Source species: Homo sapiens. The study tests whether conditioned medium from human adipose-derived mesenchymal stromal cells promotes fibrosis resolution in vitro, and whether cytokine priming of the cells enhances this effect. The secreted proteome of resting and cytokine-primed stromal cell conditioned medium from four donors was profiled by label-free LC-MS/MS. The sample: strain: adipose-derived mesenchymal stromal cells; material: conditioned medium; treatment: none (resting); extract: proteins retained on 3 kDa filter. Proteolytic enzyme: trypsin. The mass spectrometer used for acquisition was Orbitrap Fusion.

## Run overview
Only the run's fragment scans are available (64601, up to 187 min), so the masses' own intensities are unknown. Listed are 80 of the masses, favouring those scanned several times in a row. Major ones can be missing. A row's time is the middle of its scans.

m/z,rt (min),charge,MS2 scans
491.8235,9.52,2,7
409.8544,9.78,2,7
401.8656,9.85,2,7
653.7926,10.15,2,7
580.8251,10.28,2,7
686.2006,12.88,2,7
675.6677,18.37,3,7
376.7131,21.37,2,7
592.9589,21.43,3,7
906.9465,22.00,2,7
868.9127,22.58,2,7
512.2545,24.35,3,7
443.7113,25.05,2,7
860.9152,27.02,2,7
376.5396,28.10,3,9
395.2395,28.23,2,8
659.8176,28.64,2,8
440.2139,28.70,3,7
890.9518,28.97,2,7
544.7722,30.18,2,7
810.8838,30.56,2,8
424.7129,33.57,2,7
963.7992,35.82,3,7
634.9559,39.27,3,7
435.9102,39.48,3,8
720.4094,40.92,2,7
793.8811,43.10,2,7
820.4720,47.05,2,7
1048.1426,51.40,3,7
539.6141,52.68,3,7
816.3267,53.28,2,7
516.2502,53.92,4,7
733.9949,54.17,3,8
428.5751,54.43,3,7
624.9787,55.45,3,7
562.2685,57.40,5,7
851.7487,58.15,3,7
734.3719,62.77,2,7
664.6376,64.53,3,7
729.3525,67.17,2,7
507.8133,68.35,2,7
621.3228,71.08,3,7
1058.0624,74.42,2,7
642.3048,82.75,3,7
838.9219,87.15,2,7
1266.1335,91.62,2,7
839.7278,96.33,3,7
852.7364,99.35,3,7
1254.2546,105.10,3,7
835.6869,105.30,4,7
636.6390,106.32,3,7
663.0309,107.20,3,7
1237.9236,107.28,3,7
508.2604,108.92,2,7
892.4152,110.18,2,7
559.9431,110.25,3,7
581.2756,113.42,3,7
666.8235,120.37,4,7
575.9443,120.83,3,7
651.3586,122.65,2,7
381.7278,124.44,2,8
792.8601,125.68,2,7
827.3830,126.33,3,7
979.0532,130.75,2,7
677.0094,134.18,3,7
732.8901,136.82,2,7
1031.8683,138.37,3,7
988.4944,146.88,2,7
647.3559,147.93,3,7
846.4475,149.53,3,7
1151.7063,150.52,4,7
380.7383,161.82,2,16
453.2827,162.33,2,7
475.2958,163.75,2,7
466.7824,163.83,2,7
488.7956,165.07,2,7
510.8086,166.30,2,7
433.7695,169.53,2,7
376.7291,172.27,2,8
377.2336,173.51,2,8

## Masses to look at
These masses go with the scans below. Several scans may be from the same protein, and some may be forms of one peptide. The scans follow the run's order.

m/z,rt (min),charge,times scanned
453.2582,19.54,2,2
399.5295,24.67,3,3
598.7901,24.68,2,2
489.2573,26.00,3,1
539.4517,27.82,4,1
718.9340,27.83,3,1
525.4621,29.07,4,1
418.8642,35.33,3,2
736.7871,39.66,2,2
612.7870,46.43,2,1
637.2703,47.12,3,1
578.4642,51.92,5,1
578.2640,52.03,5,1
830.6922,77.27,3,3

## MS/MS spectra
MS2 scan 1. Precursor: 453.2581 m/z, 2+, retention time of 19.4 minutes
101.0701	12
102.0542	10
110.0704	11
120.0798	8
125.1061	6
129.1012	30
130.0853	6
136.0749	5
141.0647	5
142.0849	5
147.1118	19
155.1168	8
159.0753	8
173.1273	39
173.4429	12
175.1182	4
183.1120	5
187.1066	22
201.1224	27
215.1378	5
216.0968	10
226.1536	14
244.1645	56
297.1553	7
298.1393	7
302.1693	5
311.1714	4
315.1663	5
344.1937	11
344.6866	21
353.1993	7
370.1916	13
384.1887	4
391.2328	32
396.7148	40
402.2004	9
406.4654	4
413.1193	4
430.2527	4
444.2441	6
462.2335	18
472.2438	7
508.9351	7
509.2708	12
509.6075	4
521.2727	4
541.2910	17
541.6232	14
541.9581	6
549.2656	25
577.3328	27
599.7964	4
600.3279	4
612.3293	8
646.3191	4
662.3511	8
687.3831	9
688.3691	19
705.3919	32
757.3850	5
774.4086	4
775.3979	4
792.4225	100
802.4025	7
Peak assignments: 147.1118 is y1; 244.1645 is y2; 391.2328 is y3; 577.3328 is y4; 705.3919 is y5; 353.1993 is y5^2; 792.4225 is y6; 396.7148 is y6^2; 201.1224 is b2; 662.3511 is b5; 129.1012 is y1-18; 130.0853 is y1-17; 226.1536 is y2-18; 688.3691 is y5-17; 344.6866 is y5-17^2; 774.4086 is y6-18; 775.3979 is y6-17; 183.1120 is b2-18; 311.1714 is b3-18; 173.1273 is a2; 216.0968 is SQ internal; 315.1663 is QK(cm) internal; 384.1887 is SQK(cm)-18 internal; 402.2004 is SQK(cm) internal; 462.2335 is QK(cm)F internal; 549.2656 is SQK(cm)F internal; 101.0701 is imm. Q; 120.0798 is imm. F
Matches:
* LSQK(cm)FPK	75%
Source protein: Albumin (ALB, P02769, Bos taurus), a common contaminant, if the peptide is right

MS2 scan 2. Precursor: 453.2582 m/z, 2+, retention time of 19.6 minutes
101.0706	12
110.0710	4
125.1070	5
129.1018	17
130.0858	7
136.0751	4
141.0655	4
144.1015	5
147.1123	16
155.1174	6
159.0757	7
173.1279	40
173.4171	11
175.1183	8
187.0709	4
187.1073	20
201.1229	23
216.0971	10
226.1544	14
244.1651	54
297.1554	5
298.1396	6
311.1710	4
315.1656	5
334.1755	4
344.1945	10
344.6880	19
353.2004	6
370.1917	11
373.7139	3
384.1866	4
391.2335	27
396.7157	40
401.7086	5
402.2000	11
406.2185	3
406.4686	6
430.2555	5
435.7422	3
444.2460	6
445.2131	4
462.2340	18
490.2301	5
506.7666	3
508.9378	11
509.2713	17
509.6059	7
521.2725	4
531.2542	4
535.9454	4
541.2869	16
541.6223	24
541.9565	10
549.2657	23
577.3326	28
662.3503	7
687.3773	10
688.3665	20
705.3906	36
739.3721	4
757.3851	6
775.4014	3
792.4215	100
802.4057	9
Peak assignments: 147.1123 is y1; 244.1651 is y2; 391.2335 is y3; 577.3326 is y4; 705.3906 is y5; 353.2004 is y5^2; 792.4215 is y6; 396.7157 is y6^2; 201.1229 is b2; 662.3503 is b5; 129.1018 is y1-18; 130.0858 is y1-17; 226.1544 is y2-18; 688.3665 is y5-17; 344.6880 is y5-17^2; 775.4014 is y6-17; 311.1710 is b3-18; 173.1279 is a2; 216.0971 is SQ internal; 315.1656 is QK(cm) internal; 334.1755 is K(cm)F internal; 384.1866 is SQK(cm)-18 internal; 402.2000 is SQK(cm) internal; 462.2340 is QK(cm)F internal; 549.2657 is SQK(cm)F internal; 101.0706 is imm. Q
Matches:
* LSQK(cm)FPK	75%
Source protein: Albumin (ALB, P02769, Bos taurus), a common contaminant, if the peptide is right

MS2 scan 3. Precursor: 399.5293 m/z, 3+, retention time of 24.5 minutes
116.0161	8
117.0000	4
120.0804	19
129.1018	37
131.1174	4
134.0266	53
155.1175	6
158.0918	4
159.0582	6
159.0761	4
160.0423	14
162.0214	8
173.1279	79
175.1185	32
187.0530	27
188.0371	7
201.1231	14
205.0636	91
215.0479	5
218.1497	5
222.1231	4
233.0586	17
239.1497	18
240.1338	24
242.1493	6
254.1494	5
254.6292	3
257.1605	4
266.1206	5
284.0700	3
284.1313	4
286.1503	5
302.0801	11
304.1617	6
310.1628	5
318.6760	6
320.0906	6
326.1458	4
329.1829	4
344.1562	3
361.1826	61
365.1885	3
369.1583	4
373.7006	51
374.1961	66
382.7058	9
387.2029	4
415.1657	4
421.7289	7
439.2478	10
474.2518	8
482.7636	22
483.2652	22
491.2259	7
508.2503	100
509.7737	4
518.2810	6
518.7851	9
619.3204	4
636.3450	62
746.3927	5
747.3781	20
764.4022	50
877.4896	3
Peak assignments: 175.1185 is y1; 304.1617 is y2; 361.1826 is y3; 508.2503 is y4; 254.6292 is y4^2; 636.3450 is y5; 318.6760 is y5^2; 764.4022 is y6; 382.7058 is y6^2; 877.4896 is y7; 439.2478 is y7^2; 482.7636 is y8^2; 518.2810 is y9^2; 233.0586 is b2; 320.0906 is b3; 158.0918 is y1-17; 286.1503 is y2-18; 344.1562 is y3-17; 491.2259 is y4-17; 619.3204 is y5-17; 310.1628 is y5-17^2; 746.3927 is y6-18; 747.3781 is y6-17; 373.7006 is y6-18^2; 374.1961 is y6-17^2; 474.2518 is y8-17^2; 509.7737 is y9-17^2; 215.0479 is b2-18; 302.0801 is b3-18; 415.1657 is b4-18; 134.0266 is a1; 205.0636 is a2; 159.0761 is AS internal; 173.1279 is SL-28 internal; 201.1231 is SL internal; 242.1493 is LQ internal; 257.1605 is QK internal; 329.1829 is SLQ internal; 120.0804 is imm. F; 483.2652 is y8^2 M+1
Matches:
* C(cm)ASLQKFGER	50%
* C(cm)ASIQKFGER	50%
The I/L forms fit the peaks equally well.
Source protein: Albumin (ALB, P02769, Bos taurus), a common contaminant

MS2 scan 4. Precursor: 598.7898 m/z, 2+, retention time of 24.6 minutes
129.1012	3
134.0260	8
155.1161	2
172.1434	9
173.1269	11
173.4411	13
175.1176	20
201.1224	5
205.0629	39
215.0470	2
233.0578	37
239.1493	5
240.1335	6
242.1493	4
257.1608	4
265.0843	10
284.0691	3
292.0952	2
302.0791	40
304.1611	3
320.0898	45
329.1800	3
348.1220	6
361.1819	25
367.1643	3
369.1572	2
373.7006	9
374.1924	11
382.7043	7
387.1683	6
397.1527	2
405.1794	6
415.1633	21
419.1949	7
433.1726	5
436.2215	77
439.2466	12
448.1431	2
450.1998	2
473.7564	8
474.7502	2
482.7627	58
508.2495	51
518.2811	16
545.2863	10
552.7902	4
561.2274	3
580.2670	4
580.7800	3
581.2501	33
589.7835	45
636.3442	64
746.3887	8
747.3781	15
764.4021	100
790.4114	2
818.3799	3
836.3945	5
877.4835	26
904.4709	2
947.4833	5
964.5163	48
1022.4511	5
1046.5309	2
Peak assignments: 175.1176 is y1; 304.1611 is y2; 361.1819 is y3; 508.2495 is y4; 636.3442 is y5; 764.4021 is y6; 382.7043 is y6^2; 877.4835 is y7; 439.2466 is y7^2; 964.5163 is y8; 482.7627 is y8^2; 518.2811 is y9^2; 233.0578 is b2; 320.0898 is b3; 433.1726 is b4; 561.2274 is b5; 836.3945 is b7; 1022.4511 is b9; 746.3887 is y6-18; 747.3781 is y6-17; 373.7006 is y6-18^2; 374.1924 is y6-17^2; 947.4833 is y8-17; 473.7564 is y8-18^2; 215.0470 is b2-18; 302.0791 is b3-18; 415.1633 is b4-18; 818.3799 is b7-18; 134.0260 is a1; 205.0629 is a2; 292.0952 is a3; 405.1794 is a4; 589.7835 is parent-18^2; 173.1269 is SL-28 internal; 201.1224 is SL internal; 242.1493 is LQ internal; 257.1608 is QK internal; 329.1800 is SLQ internal
Matches:
* C(cm)ASLQKFGER	50%
* C(cm)ASIQKFGER	50%
The I/L forms fit the peaks equally well.
Source protein: Albumin (ALB, P02769, Bos taurus), a common contaminant

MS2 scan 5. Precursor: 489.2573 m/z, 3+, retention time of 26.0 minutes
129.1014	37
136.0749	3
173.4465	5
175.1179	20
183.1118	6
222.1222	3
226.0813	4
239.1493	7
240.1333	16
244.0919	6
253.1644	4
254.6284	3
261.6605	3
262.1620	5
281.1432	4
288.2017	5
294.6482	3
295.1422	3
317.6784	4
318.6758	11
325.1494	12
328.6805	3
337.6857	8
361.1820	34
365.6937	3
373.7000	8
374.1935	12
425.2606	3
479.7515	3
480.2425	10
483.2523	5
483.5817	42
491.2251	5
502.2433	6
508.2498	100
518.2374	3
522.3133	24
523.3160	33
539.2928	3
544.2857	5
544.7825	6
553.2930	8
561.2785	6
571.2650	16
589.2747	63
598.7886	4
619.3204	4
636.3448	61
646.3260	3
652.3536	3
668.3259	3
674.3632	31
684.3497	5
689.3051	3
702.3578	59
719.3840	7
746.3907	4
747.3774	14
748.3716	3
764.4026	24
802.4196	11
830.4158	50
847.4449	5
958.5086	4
Peak assignments: 175.1179 is y1; 361.1820 is y3; 508.2498 is y4; 254.6284 is y4^2; 636.3448 is y5; 318.6758 is y5^2; 764.4026 is y6; 598.7886 is y10^2; 502.2433 is b4; 589.2747 is b5; 295.1422 is b5^2; 702.3578 is b6; 830.4158 is b7; 958.5086 is b8; 553.2930 is b9^2; 646.3260 is b11^2; 491.2251 is y4-17; 619.3204 is y5-17; 746.3907 is y6-18; 747.3774 is y6-17; 373.7000 is y6-18^2; 374.1935 is y6-17^2; 668.3259 is y11-17^2; 253.1644 is b2-17; 571.2650 is b5-18; 684.3497 is b6-18; 544.2857 is b9-18^2; 544.7825 is b9-17^2; 561.2785 is a5; 674.3632 is a6; 802.4196 is a7; 483.2523 is parent-18^3; 483.5817 is parent-17^3
Matches:
* LRC(cm)ASIQKFGER	99%
Source protein: Albumin (ALB, P02769, Bos taurus), a common contaminant

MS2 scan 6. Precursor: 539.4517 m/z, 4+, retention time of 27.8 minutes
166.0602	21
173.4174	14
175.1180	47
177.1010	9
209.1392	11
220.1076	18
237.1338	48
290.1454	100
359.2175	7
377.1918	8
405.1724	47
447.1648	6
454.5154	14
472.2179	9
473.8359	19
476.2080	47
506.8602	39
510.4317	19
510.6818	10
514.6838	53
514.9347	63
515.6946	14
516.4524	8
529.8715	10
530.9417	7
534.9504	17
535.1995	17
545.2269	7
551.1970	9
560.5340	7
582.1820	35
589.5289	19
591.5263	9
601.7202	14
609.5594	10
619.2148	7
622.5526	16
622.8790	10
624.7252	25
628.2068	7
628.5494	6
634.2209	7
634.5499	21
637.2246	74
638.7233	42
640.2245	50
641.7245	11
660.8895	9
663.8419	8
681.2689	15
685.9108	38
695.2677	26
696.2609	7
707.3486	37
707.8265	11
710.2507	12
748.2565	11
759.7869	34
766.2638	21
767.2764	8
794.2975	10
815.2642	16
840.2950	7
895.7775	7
Peak assignments: 175.1180 is y1; 290.1454 is y2; 405.1724 is y3; 476.2080 is y4; 637.2246 is y5; 766.2638 is y6; 601.7202 is y10^2; 447.1648 is y11^3; 895.7775 is y14^2; 640.2245 is y15^3; 685.9108 is y16^3; 514.6838 is y16^4; 237.1338 is b2; 582.1820 is b9^2; 638.7233 is b10^2; 695.2677 is b11^2; 759.7869 is b12^2; 506.8602 is b12^3; 840.2950 is b13^2; 560.5340 is b13^3; 622.5526 is b15^3; 660.8895 is b16^3; 619.2148 is y5-18; 748.2565 is y6-18; 209.1392 is a2; 534.9504 is parent-18^4; 535.1995 is parent-17^4; 514.9347 is y16^4 M+1
Matches:
* VHKEC(cm)C(cm)HGDLLEC(cm)ADDR with a calcium ion in place of two protons (+37.947 Da) (unlocalised)	90%
Source protein: Albumin (ALB, P02769, Bos taurus), a common contaminant

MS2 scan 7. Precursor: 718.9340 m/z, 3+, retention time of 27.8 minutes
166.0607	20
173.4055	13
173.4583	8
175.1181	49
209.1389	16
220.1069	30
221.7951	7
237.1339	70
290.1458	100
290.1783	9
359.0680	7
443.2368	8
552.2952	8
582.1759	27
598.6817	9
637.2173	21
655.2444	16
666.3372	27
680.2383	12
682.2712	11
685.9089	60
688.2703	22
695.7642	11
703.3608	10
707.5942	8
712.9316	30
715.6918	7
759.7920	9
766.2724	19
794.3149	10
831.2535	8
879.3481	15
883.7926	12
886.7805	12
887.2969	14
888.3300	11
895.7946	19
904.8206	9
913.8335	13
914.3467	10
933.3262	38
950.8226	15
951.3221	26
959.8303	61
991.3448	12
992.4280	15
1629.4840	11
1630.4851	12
The same neutral mass as scan 6, in a different charge state and at about the same time. Shared peaks include scan 6's b9^2, b12^2, y1, y2, y5, y6, y14^2 and y16^3.
Peak assignments: 175.1181 is y1; 290.1458 is y2; 637.2173 is y5; 766.2724 is y6; 879.3481 is y7; 992.4280 is y8; 831.2535 is y13^2; 895.7946 is y14^2; 959.8303 is y15^2; 685.9089 is y16^3; 237.1339 is b2; 582.1759 is b9^2; 759.7920 is b12^2; 933.3262 is b15^2; 886.7805 is y14-18^2; 950.8226 is y15-18^2; 951.3221 is y15-17^2; 209.1389 is a2; 712.9316 is parent-18^3
Matches:
* VHKEC(cm)C(cm)HGDLLEC(cm)ADDR and a calcium ion in place of two protons (+37.947 Da), position not fixed by the fragments	90%
Source protein: Albumin (ALB, P02769, Bos taurus), a common contaminant

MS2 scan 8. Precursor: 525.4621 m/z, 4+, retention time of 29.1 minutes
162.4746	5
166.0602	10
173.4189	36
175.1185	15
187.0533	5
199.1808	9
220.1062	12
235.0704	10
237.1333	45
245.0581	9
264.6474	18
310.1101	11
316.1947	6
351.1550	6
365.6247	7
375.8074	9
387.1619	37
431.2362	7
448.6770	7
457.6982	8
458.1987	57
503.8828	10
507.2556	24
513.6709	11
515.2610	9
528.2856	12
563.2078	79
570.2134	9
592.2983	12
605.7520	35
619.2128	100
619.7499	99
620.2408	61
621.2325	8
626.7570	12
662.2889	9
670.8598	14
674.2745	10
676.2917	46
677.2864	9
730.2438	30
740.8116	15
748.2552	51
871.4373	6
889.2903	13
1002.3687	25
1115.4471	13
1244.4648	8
Peak assignments: 175.1185 is y1; 387.1619 is y3; 458.1987 is y4; 619.2128 is y5; 310.1101 is y5^2; 748.2552 is y6; 237.1333 is b2; 563.2078 is b9^2; 375.8074 is b9^3; 619.7499 is b10^2; 676.2917 is b11^2; 740.8116 is b12^2; 730.2438 is y6-18; 365.6247 is y6-18^2
Matches:
* VHKEC(cm)C(cm)HGDLLEC(cm)AD(-h2o)DR	45%
* VHKEC(cm)C(cm)HGDLLEC(cm)ADD(-h2o)R	45%
The fragments leave the site open.
Source protein: Albumin (ALB, P02769, Bos taurus), a common contaminant

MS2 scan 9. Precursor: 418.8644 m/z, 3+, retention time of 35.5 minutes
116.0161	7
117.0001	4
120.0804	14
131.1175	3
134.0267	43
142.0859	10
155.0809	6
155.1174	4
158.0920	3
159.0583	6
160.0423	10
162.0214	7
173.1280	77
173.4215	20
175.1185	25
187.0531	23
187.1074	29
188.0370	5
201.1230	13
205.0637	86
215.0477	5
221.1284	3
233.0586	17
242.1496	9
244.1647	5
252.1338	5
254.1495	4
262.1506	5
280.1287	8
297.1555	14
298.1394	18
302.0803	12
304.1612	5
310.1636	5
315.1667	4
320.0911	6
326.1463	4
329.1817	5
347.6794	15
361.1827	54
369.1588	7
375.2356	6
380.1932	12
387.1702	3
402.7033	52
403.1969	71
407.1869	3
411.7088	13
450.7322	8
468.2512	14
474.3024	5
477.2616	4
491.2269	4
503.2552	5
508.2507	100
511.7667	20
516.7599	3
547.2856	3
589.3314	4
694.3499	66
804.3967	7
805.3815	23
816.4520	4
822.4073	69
Peak assignments: 175.1185 is y1; 304.1612 is y2; 361.1827 is y3; 508.2507 is y4; 694.3499 is y5; 347.6794 is y5^2; 822.4073 is y6; 411.7088 is y6^2; 468.2512 is y7^2; 511.7667 is y8^2; 547.2856 is y9^2; 233.0586 is b2; 320.0911 is b3; 158.0920 is y1-17; 491.2269 is y4-17; 804.3967 is y6-18; 805.3815 is y6-17; 402.7033 is y6-18^2; 403.1969 is y6-17^2; 503.2552 is y8-17^2; 215.0477 is b2-18; 302.0803 is b3-18; 134.0267 is a1; 205.0637 is a2; 173.1280 is SL-28 internal; 201.1230 is SL internal; 242.1496 is LQ internal; 315.1667 is QK(cm) internal; 329.1817 is SLQ internal; 120.0804 is imm. F
Matches:
* C(cm)ASLQK(cm)FGER	35%
* C(cm)ASIQK(cm)FGER	35%
The I/L forms fit the peaks equally well.
Source protein: Albumin (ALB, P02769, Bos taurus), a common contaminant, if the peptide is right

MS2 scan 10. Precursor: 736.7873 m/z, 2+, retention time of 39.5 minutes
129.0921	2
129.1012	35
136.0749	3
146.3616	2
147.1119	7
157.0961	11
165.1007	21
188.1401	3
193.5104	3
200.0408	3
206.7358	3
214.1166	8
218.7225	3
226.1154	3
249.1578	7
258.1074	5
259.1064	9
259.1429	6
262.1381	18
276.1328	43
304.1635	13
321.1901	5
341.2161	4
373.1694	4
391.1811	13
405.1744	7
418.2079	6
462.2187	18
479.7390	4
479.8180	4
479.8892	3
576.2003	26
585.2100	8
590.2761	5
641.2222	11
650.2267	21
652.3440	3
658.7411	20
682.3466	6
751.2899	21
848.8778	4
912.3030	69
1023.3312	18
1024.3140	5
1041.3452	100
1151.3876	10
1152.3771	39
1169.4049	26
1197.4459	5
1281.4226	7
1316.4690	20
Peak assignments: 147.1119 is y1; 262.1381 is y2; 391.1811 is y3; 462.2187 is y4; 590.2761 is y5; 751.2899 is y6; 912.3030 is y7; 1041.3452 is y8; 1169.4049 is y9; 585.2100 is y9^2; 1316.4690 is y10; 658.7411 is y10^2; 157.0961 is b2; 304.1635 is b3; 373.1694 is y3-18; 1023.3312 is y8-18; 1024.3140 is y8-17; 1151.3876 is y9-18; 1152.3771 is y9-17; 576.2003 is y9-18^2; 650.2267 is y10-17^2; 129.1012 is a2; 258.1074 is QE internal; 276.1328 is FQ internal; 405.1744 is FQE internal
Matches:
* GVFQEC(cm)C(cm)QAEDK	99%
Source protein: Albumin (ALB, P02769, Bos taurus), a common contaminant

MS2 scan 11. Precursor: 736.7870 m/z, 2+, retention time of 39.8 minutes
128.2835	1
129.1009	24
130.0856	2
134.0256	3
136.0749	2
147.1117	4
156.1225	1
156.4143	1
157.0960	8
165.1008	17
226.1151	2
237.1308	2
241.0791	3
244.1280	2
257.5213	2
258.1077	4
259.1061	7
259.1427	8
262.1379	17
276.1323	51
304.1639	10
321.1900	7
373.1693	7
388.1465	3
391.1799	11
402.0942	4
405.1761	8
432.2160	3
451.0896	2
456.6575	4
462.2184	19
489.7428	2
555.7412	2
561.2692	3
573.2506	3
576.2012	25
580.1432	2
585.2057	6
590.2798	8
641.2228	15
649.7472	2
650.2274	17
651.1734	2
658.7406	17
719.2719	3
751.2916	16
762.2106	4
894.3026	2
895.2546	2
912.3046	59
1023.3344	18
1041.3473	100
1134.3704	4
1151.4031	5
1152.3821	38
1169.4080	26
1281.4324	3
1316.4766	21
Same precursor as scan 10 and at about the same time. The peaks in common include that scan's y5, y6, y7, y8, y9, y9^2, y10 and y10^2.
Peak assignments: 147.1117 is y1; 262.1379 is y2; 391.1799 is y3; 462.2184 is y4; 590.2798 is y5; 751.2916 is y6; 912.3046 is y7; 456.6575 is y7^2; 1041.3473 is y8; 1169.4080 is y9; 585.2057 is y9^2; 1316.4766 is y10; 658.7406 is y10^2; 157.0960 is b2; 304.1639 is b3; 432.2160 is b4; 561.2692 is b5; 130.0856 is y1-17; 244.1280 is y2-18; 373.1693 is y3-18; 573.2506 is y5-17; 894.3026 is y7-18; 1023.3344 is y8-18; 1151.4031 is y9-18; 1152.3821 is y9-17; 576.2012 is y9-18^2; 649.7472 is y10-18^2; 650.2274 is y10-17^2; 129.1009 is a2; 258.1077 is QE internal; 276.1323 is FQ internal; 405.1761 is FQE internal
Matches:
* GVFQEC(cm)C(cm)QAEDK	99%
Source protein: Albumin (ALB, P02769, Bos taurus), a common contaminant

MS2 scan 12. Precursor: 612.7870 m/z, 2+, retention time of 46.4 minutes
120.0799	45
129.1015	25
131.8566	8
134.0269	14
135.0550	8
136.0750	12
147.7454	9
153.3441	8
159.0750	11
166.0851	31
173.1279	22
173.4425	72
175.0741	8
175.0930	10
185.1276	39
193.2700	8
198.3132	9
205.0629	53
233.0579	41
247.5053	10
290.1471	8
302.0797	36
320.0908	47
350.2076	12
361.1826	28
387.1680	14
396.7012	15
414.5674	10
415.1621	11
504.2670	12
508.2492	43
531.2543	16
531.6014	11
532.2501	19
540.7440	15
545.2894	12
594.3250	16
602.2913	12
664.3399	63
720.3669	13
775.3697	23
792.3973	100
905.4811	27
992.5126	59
Peak assignments: 361.1826 is y3; 508.2492 is y4; 664.3399 is y5; 792.3973 is y6; 396.7012 is y6^2; 905.4811 is y7; 992.5126 is y8; 233.0579 is b2; 320.0908 is b3; 775.3697 is y6-17; 302.0797 is b3-18; 415.1621 is b4-18; 134.0269 is a1; 205.0629 is a2; 159.0750 is AS internal; 120.0799 is imm. F
Matches:
* C(cm)ASLQK(fo)FGER	45%
* C(cm)ASIQK(fo)FGER	45%
The I/L forms fit the peaks equally well.
Source protein: Albumin (ALB, P02769, Bos taurus), a common contaminant

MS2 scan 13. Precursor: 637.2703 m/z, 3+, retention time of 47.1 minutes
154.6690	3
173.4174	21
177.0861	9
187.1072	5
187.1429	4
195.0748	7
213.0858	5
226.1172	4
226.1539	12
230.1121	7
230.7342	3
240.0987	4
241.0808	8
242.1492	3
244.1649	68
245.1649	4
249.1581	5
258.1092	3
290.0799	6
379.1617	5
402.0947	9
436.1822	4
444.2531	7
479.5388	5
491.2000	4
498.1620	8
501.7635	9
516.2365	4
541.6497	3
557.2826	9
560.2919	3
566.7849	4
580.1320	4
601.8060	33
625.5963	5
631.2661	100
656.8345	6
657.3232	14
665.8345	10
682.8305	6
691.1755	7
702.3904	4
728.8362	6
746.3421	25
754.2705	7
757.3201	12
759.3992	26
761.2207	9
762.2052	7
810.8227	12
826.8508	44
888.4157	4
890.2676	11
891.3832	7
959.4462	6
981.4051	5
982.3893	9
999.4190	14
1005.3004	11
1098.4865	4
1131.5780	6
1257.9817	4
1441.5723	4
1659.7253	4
Peak assignments: 244.1649 is y2; 702.3904 is y6; 759.3992 is y7; 444.2531 is y8^2; 501.7635 is y9^2; 1131.5780 is y10; 601.8060 is y11^2; 665.8345 is y12^2; 746.3421 is y13^2; 826.8508 is y14^2; 891.3832 is y15^2; 258.1092 is b2; 580.1320 is b4; 226.1539 is y2-18; 557.2826 is y10-18^2; 656.8345 is y12-18^2; 657.3232 is y12-17^2; 240.0987 is b2-18; 241.0808 is b2-17; 402.0947 is b3-17; 691.1755 is b5-17; 761.2207 is b6-18; 762.2052 is b6-17; 890.2676 is b7-18; 1005.3004 is b8-18; 230.1121 is a2; 631.2661 is parent-18^3; 290.0799 is C(cm)Q internal
Matches:
* QEC(cm)C(cm)QAEDKGAC(cm)LLPK	99%
Source protein: Albumin (ALB, P02769, Bos taurus), a common contaminant

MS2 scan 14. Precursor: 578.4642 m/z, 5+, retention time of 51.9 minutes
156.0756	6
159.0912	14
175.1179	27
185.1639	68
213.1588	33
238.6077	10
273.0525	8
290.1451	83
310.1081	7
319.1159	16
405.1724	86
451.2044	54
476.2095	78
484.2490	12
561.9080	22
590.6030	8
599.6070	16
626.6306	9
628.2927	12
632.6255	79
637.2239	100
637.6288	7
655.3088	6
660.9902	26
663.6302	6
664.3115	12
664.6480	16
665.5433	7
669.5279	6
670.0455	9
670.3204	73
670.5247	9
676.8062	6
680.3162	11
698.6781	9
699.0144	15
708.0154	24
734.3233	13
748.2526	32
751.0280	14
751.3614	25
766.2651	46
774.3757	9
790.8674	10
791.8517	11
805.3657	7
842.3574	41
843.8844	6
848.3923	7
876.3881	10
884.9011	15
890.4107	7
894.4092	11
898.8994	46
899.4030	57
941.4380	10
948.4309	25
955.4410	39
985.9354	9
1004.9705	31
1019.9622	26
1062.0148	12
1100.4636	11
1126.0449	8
Peak assignments: 175.1179 is y1; 290.1451 is y2; 405.1724 is y3; 476.2095 is y4; 238.6077 is y4^2; 637.2239 is y5; 319.1159 is y5^2; 766.2651 is y6; 213.1588 is b2; 948.4309 is b16^2; 632.6255 is b16^3; 1004.9705 is b17^2; 670.3204 is b17^3; 708.0154 is b18^3; 1126.0449 is b19^2; 751.0280 is b19^3; 310.1081 is y5-18^2; 748.2526 is y6-18; 185.1639 is a2; 751.3614 is b19^3 M+1
Matches:
* LVTDLTKVHKEC(cm)C(cm)HGDLLEC(cm)ADDR via the M+1 peak	90%
Source protein: Albumin (ALB, P02769, Bos taurus), a common contaminant

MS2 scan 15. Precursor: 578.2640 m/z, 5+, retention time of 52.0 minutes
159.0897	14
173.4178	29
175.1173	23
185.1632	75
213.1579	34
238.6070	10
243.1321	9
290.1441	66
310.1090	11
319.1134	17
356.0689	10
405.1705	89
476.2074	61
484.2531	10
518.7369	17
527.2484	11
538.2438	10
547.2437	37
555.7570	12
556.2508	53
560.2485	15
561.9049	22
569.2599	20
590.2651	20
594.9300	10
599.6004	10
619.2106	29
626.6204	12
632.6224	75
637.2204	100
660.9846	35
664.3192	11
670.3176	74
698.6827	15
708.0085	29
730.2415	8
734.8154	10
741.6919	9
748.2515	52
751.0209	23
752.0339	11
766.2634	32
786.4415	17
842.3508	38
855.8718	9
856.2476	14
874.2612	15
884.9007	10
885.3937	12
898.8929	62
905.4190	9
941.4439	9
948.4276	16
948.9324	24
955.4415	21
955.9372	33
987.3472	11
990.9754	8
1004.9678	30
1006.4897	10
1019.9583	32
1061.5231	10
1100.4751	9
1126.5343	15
Relative to scan 7, this peptide measures about 732.50 Da heavier. Recurring here: scan 7's y1, y2, y5 and y6. Shifted by that mass, divided by the ion's charge: that scan's b9^2 to 948.4276 (b16^2 here).
Peak assignments: 175.1173 is y1; 290.1441 is y2; 405.1705 is y3; 476.2074 is y4; 238.6070 is y4^2; 637.2204 is y5; 319.1134 is y5^2; 766.2634 is y6; 213.1579 is b2; 948.4276 is b16^2; 632.6224 is b16^3; 1004.9678 is b17^2; 670.3176 is b17^3; 1061.5231 is b18^2; 708.0085 is b18^3; 751.0209 is b19^3; 619.2106 is y5-18; 310.1090 is y5-18^2; 748.2515 is y6-18; 185.1632 is a2; 243.1321 is LE internal; 948.9324 is b16^2 M+1
Matches:
* LVTDLTKVHKEC(cm)C(cm)HGDLLEC(cm)ADDR	90%
Source protein: Albumin (ALB, P02769, Bos taurus), a common contaminant

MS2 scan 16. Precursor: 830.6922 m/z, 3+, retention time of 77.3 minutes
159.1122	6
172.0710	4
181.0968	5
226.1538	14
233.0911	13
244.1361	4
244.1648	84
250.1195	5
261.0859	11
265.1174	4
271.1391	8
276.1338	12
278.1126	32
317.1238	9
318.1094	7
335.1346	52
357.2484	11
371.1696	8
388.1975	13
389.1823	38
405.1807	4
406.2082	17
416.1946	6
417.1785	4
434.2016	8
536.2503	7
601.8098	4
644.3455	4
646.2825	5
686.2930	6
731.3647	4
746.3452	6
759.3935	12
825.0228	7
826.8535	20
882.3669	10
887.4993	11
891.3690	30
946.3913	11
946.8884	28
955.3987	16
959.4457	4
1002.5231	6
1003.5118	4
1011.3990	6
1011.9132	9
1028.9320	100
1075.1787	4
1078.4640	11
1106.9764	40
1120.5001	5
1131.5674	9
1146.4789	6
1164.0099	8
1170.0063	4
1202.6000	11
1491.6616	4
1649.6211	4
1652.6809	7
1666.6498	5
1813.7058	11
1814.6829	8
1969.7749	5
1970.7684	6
Compared with scan 13, the neutral mass is about 580.27 Da heavier. Recurring here: scan 13's y2, y10, y11^2, y13^2, y14^2 and y15^2.
Peak assignments: 244.1648 is y2; 357.2484 is y3; 887.4993 is y8; 1002.5231 is y9; 1131.5674 is y10; 1202.6000 is y11; 601.8098 is y11^2; 1491.6616 is y13; 746.3452 is y13^2; 1652.6809 is y14; 826.8535 is y14^2; 891.3690 is y15^2; 955.3987 is y16^2; 1028.9320 is y17^2; 1078.4640 is y18^2; 1106.9764 is y19^2; 1164.0099 is y20^2; 278.1126 is b2; 335.1346 is b3; 434.2016 is b4; 226.1538 is y2-18; 882.3669 is y15-18^2; 946.3913 is y16-18^2; 946.8884 is y16-17^2; 261.0859 is b2-17; 317.1238 is b3-18; 318.1094 is b3-17; 416.1946 is b4-18; 417.1785 is b4-17; 250.1195 is a2; 406.2082 is a4; 825.0228 is parent-17^3; 172.0710 is NG internal; 271.1391 is NGV internal; 276.1338 is FQ internal
Matches:
* YNGVFQEC(cm)C(cm)QAEDKGAC(cm)LLPK	99%
Source protein: Albumin (ALB, P02769, Bos taurus), a common contaminant

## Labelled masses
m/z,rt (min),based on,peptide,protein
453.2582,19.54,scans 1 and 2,LSQK(cm)FPK (uncertain),"ALB of Bos taurus, a contaminant, if the peptide is right"
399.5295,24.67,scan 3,C(cm)ASLQKFGER (I or L uncertain),"ALB of Bos taurus, a contaminant"
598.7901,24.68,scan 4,C(cm)ASLQKFGER (I or L uncertain),"ALB of Bos taurus, a contaminant"
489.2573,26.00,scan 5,LRC(cm)ASIQKFGER,"ALB of Bos taurus, a contaminant"
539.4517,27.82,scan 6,"VHKEC(cm)C(cm)HGDLLEC(cm)ADDR and a calcium ion in place of two protons (+37.947 Da), position not fixed by the fragments","ALB of Bos taurus, a contaminant"
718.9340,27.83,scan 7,"VHKEC(cm)C(cm)HGDLLEC(cm)ADDR plus a calcium ion in place of two protons (+37.947 Da), site not determined","ALB of Bos taurus, a contaminant"
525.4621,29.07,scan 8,VHKEC(cm)C(cm)HGDLLEC(cm)AD(-h2o)DR (site uncertain),"ALB of Bos taurus, a contaminant"
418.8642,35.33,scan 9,C(cm)ASLQK(cm)FGER (only a guess),"ALB of Bos taurus, a contaminant, if the peptide is right"
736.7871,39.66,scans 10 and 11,GVFQEC(cm)C(cm)QAEDK,"ALB of Bos taurus, a contaminant"
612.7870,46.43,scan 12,C(cm)ASLQK(fo)FGER (I or L uncertain),"ALB of Bos taurus, a contaminant"
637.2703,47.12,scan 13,QEC(cm)C(cm)QAEDKGAC(cm)LLPK,"ALB of Bos taurus, a contaminant"
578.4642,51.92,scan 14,LVTDLTKVHKEC(cm)C(cm)HGDLLEC(cm)ADDR via the M+1 peak,"ALB of Bos taurus, a contaminant"
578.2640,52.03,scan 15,LVTDLTKVHKEC(cm)C(cm)HGDLLEC(cm)ADDR,"ALB of Bos taurus, a contaminant"
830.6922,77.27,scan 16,YNGVFQEC(cm)C(cm)QAEDKGAC(cm)LLPK,"ALB of Bos taurus, a contaminant"

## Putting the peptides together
- Scans 3, 4, 5, 6, 7, 8, 10, 11, 12, 13, 14, 15 and 16: 7 peptides of Albumin (ALB, P02769, Bos taurus), a common contaminant. These scans cover residues 184-204, 221-232 and 257-280 of its 607 residues. Scans 1, 2 and 9 may belong here too.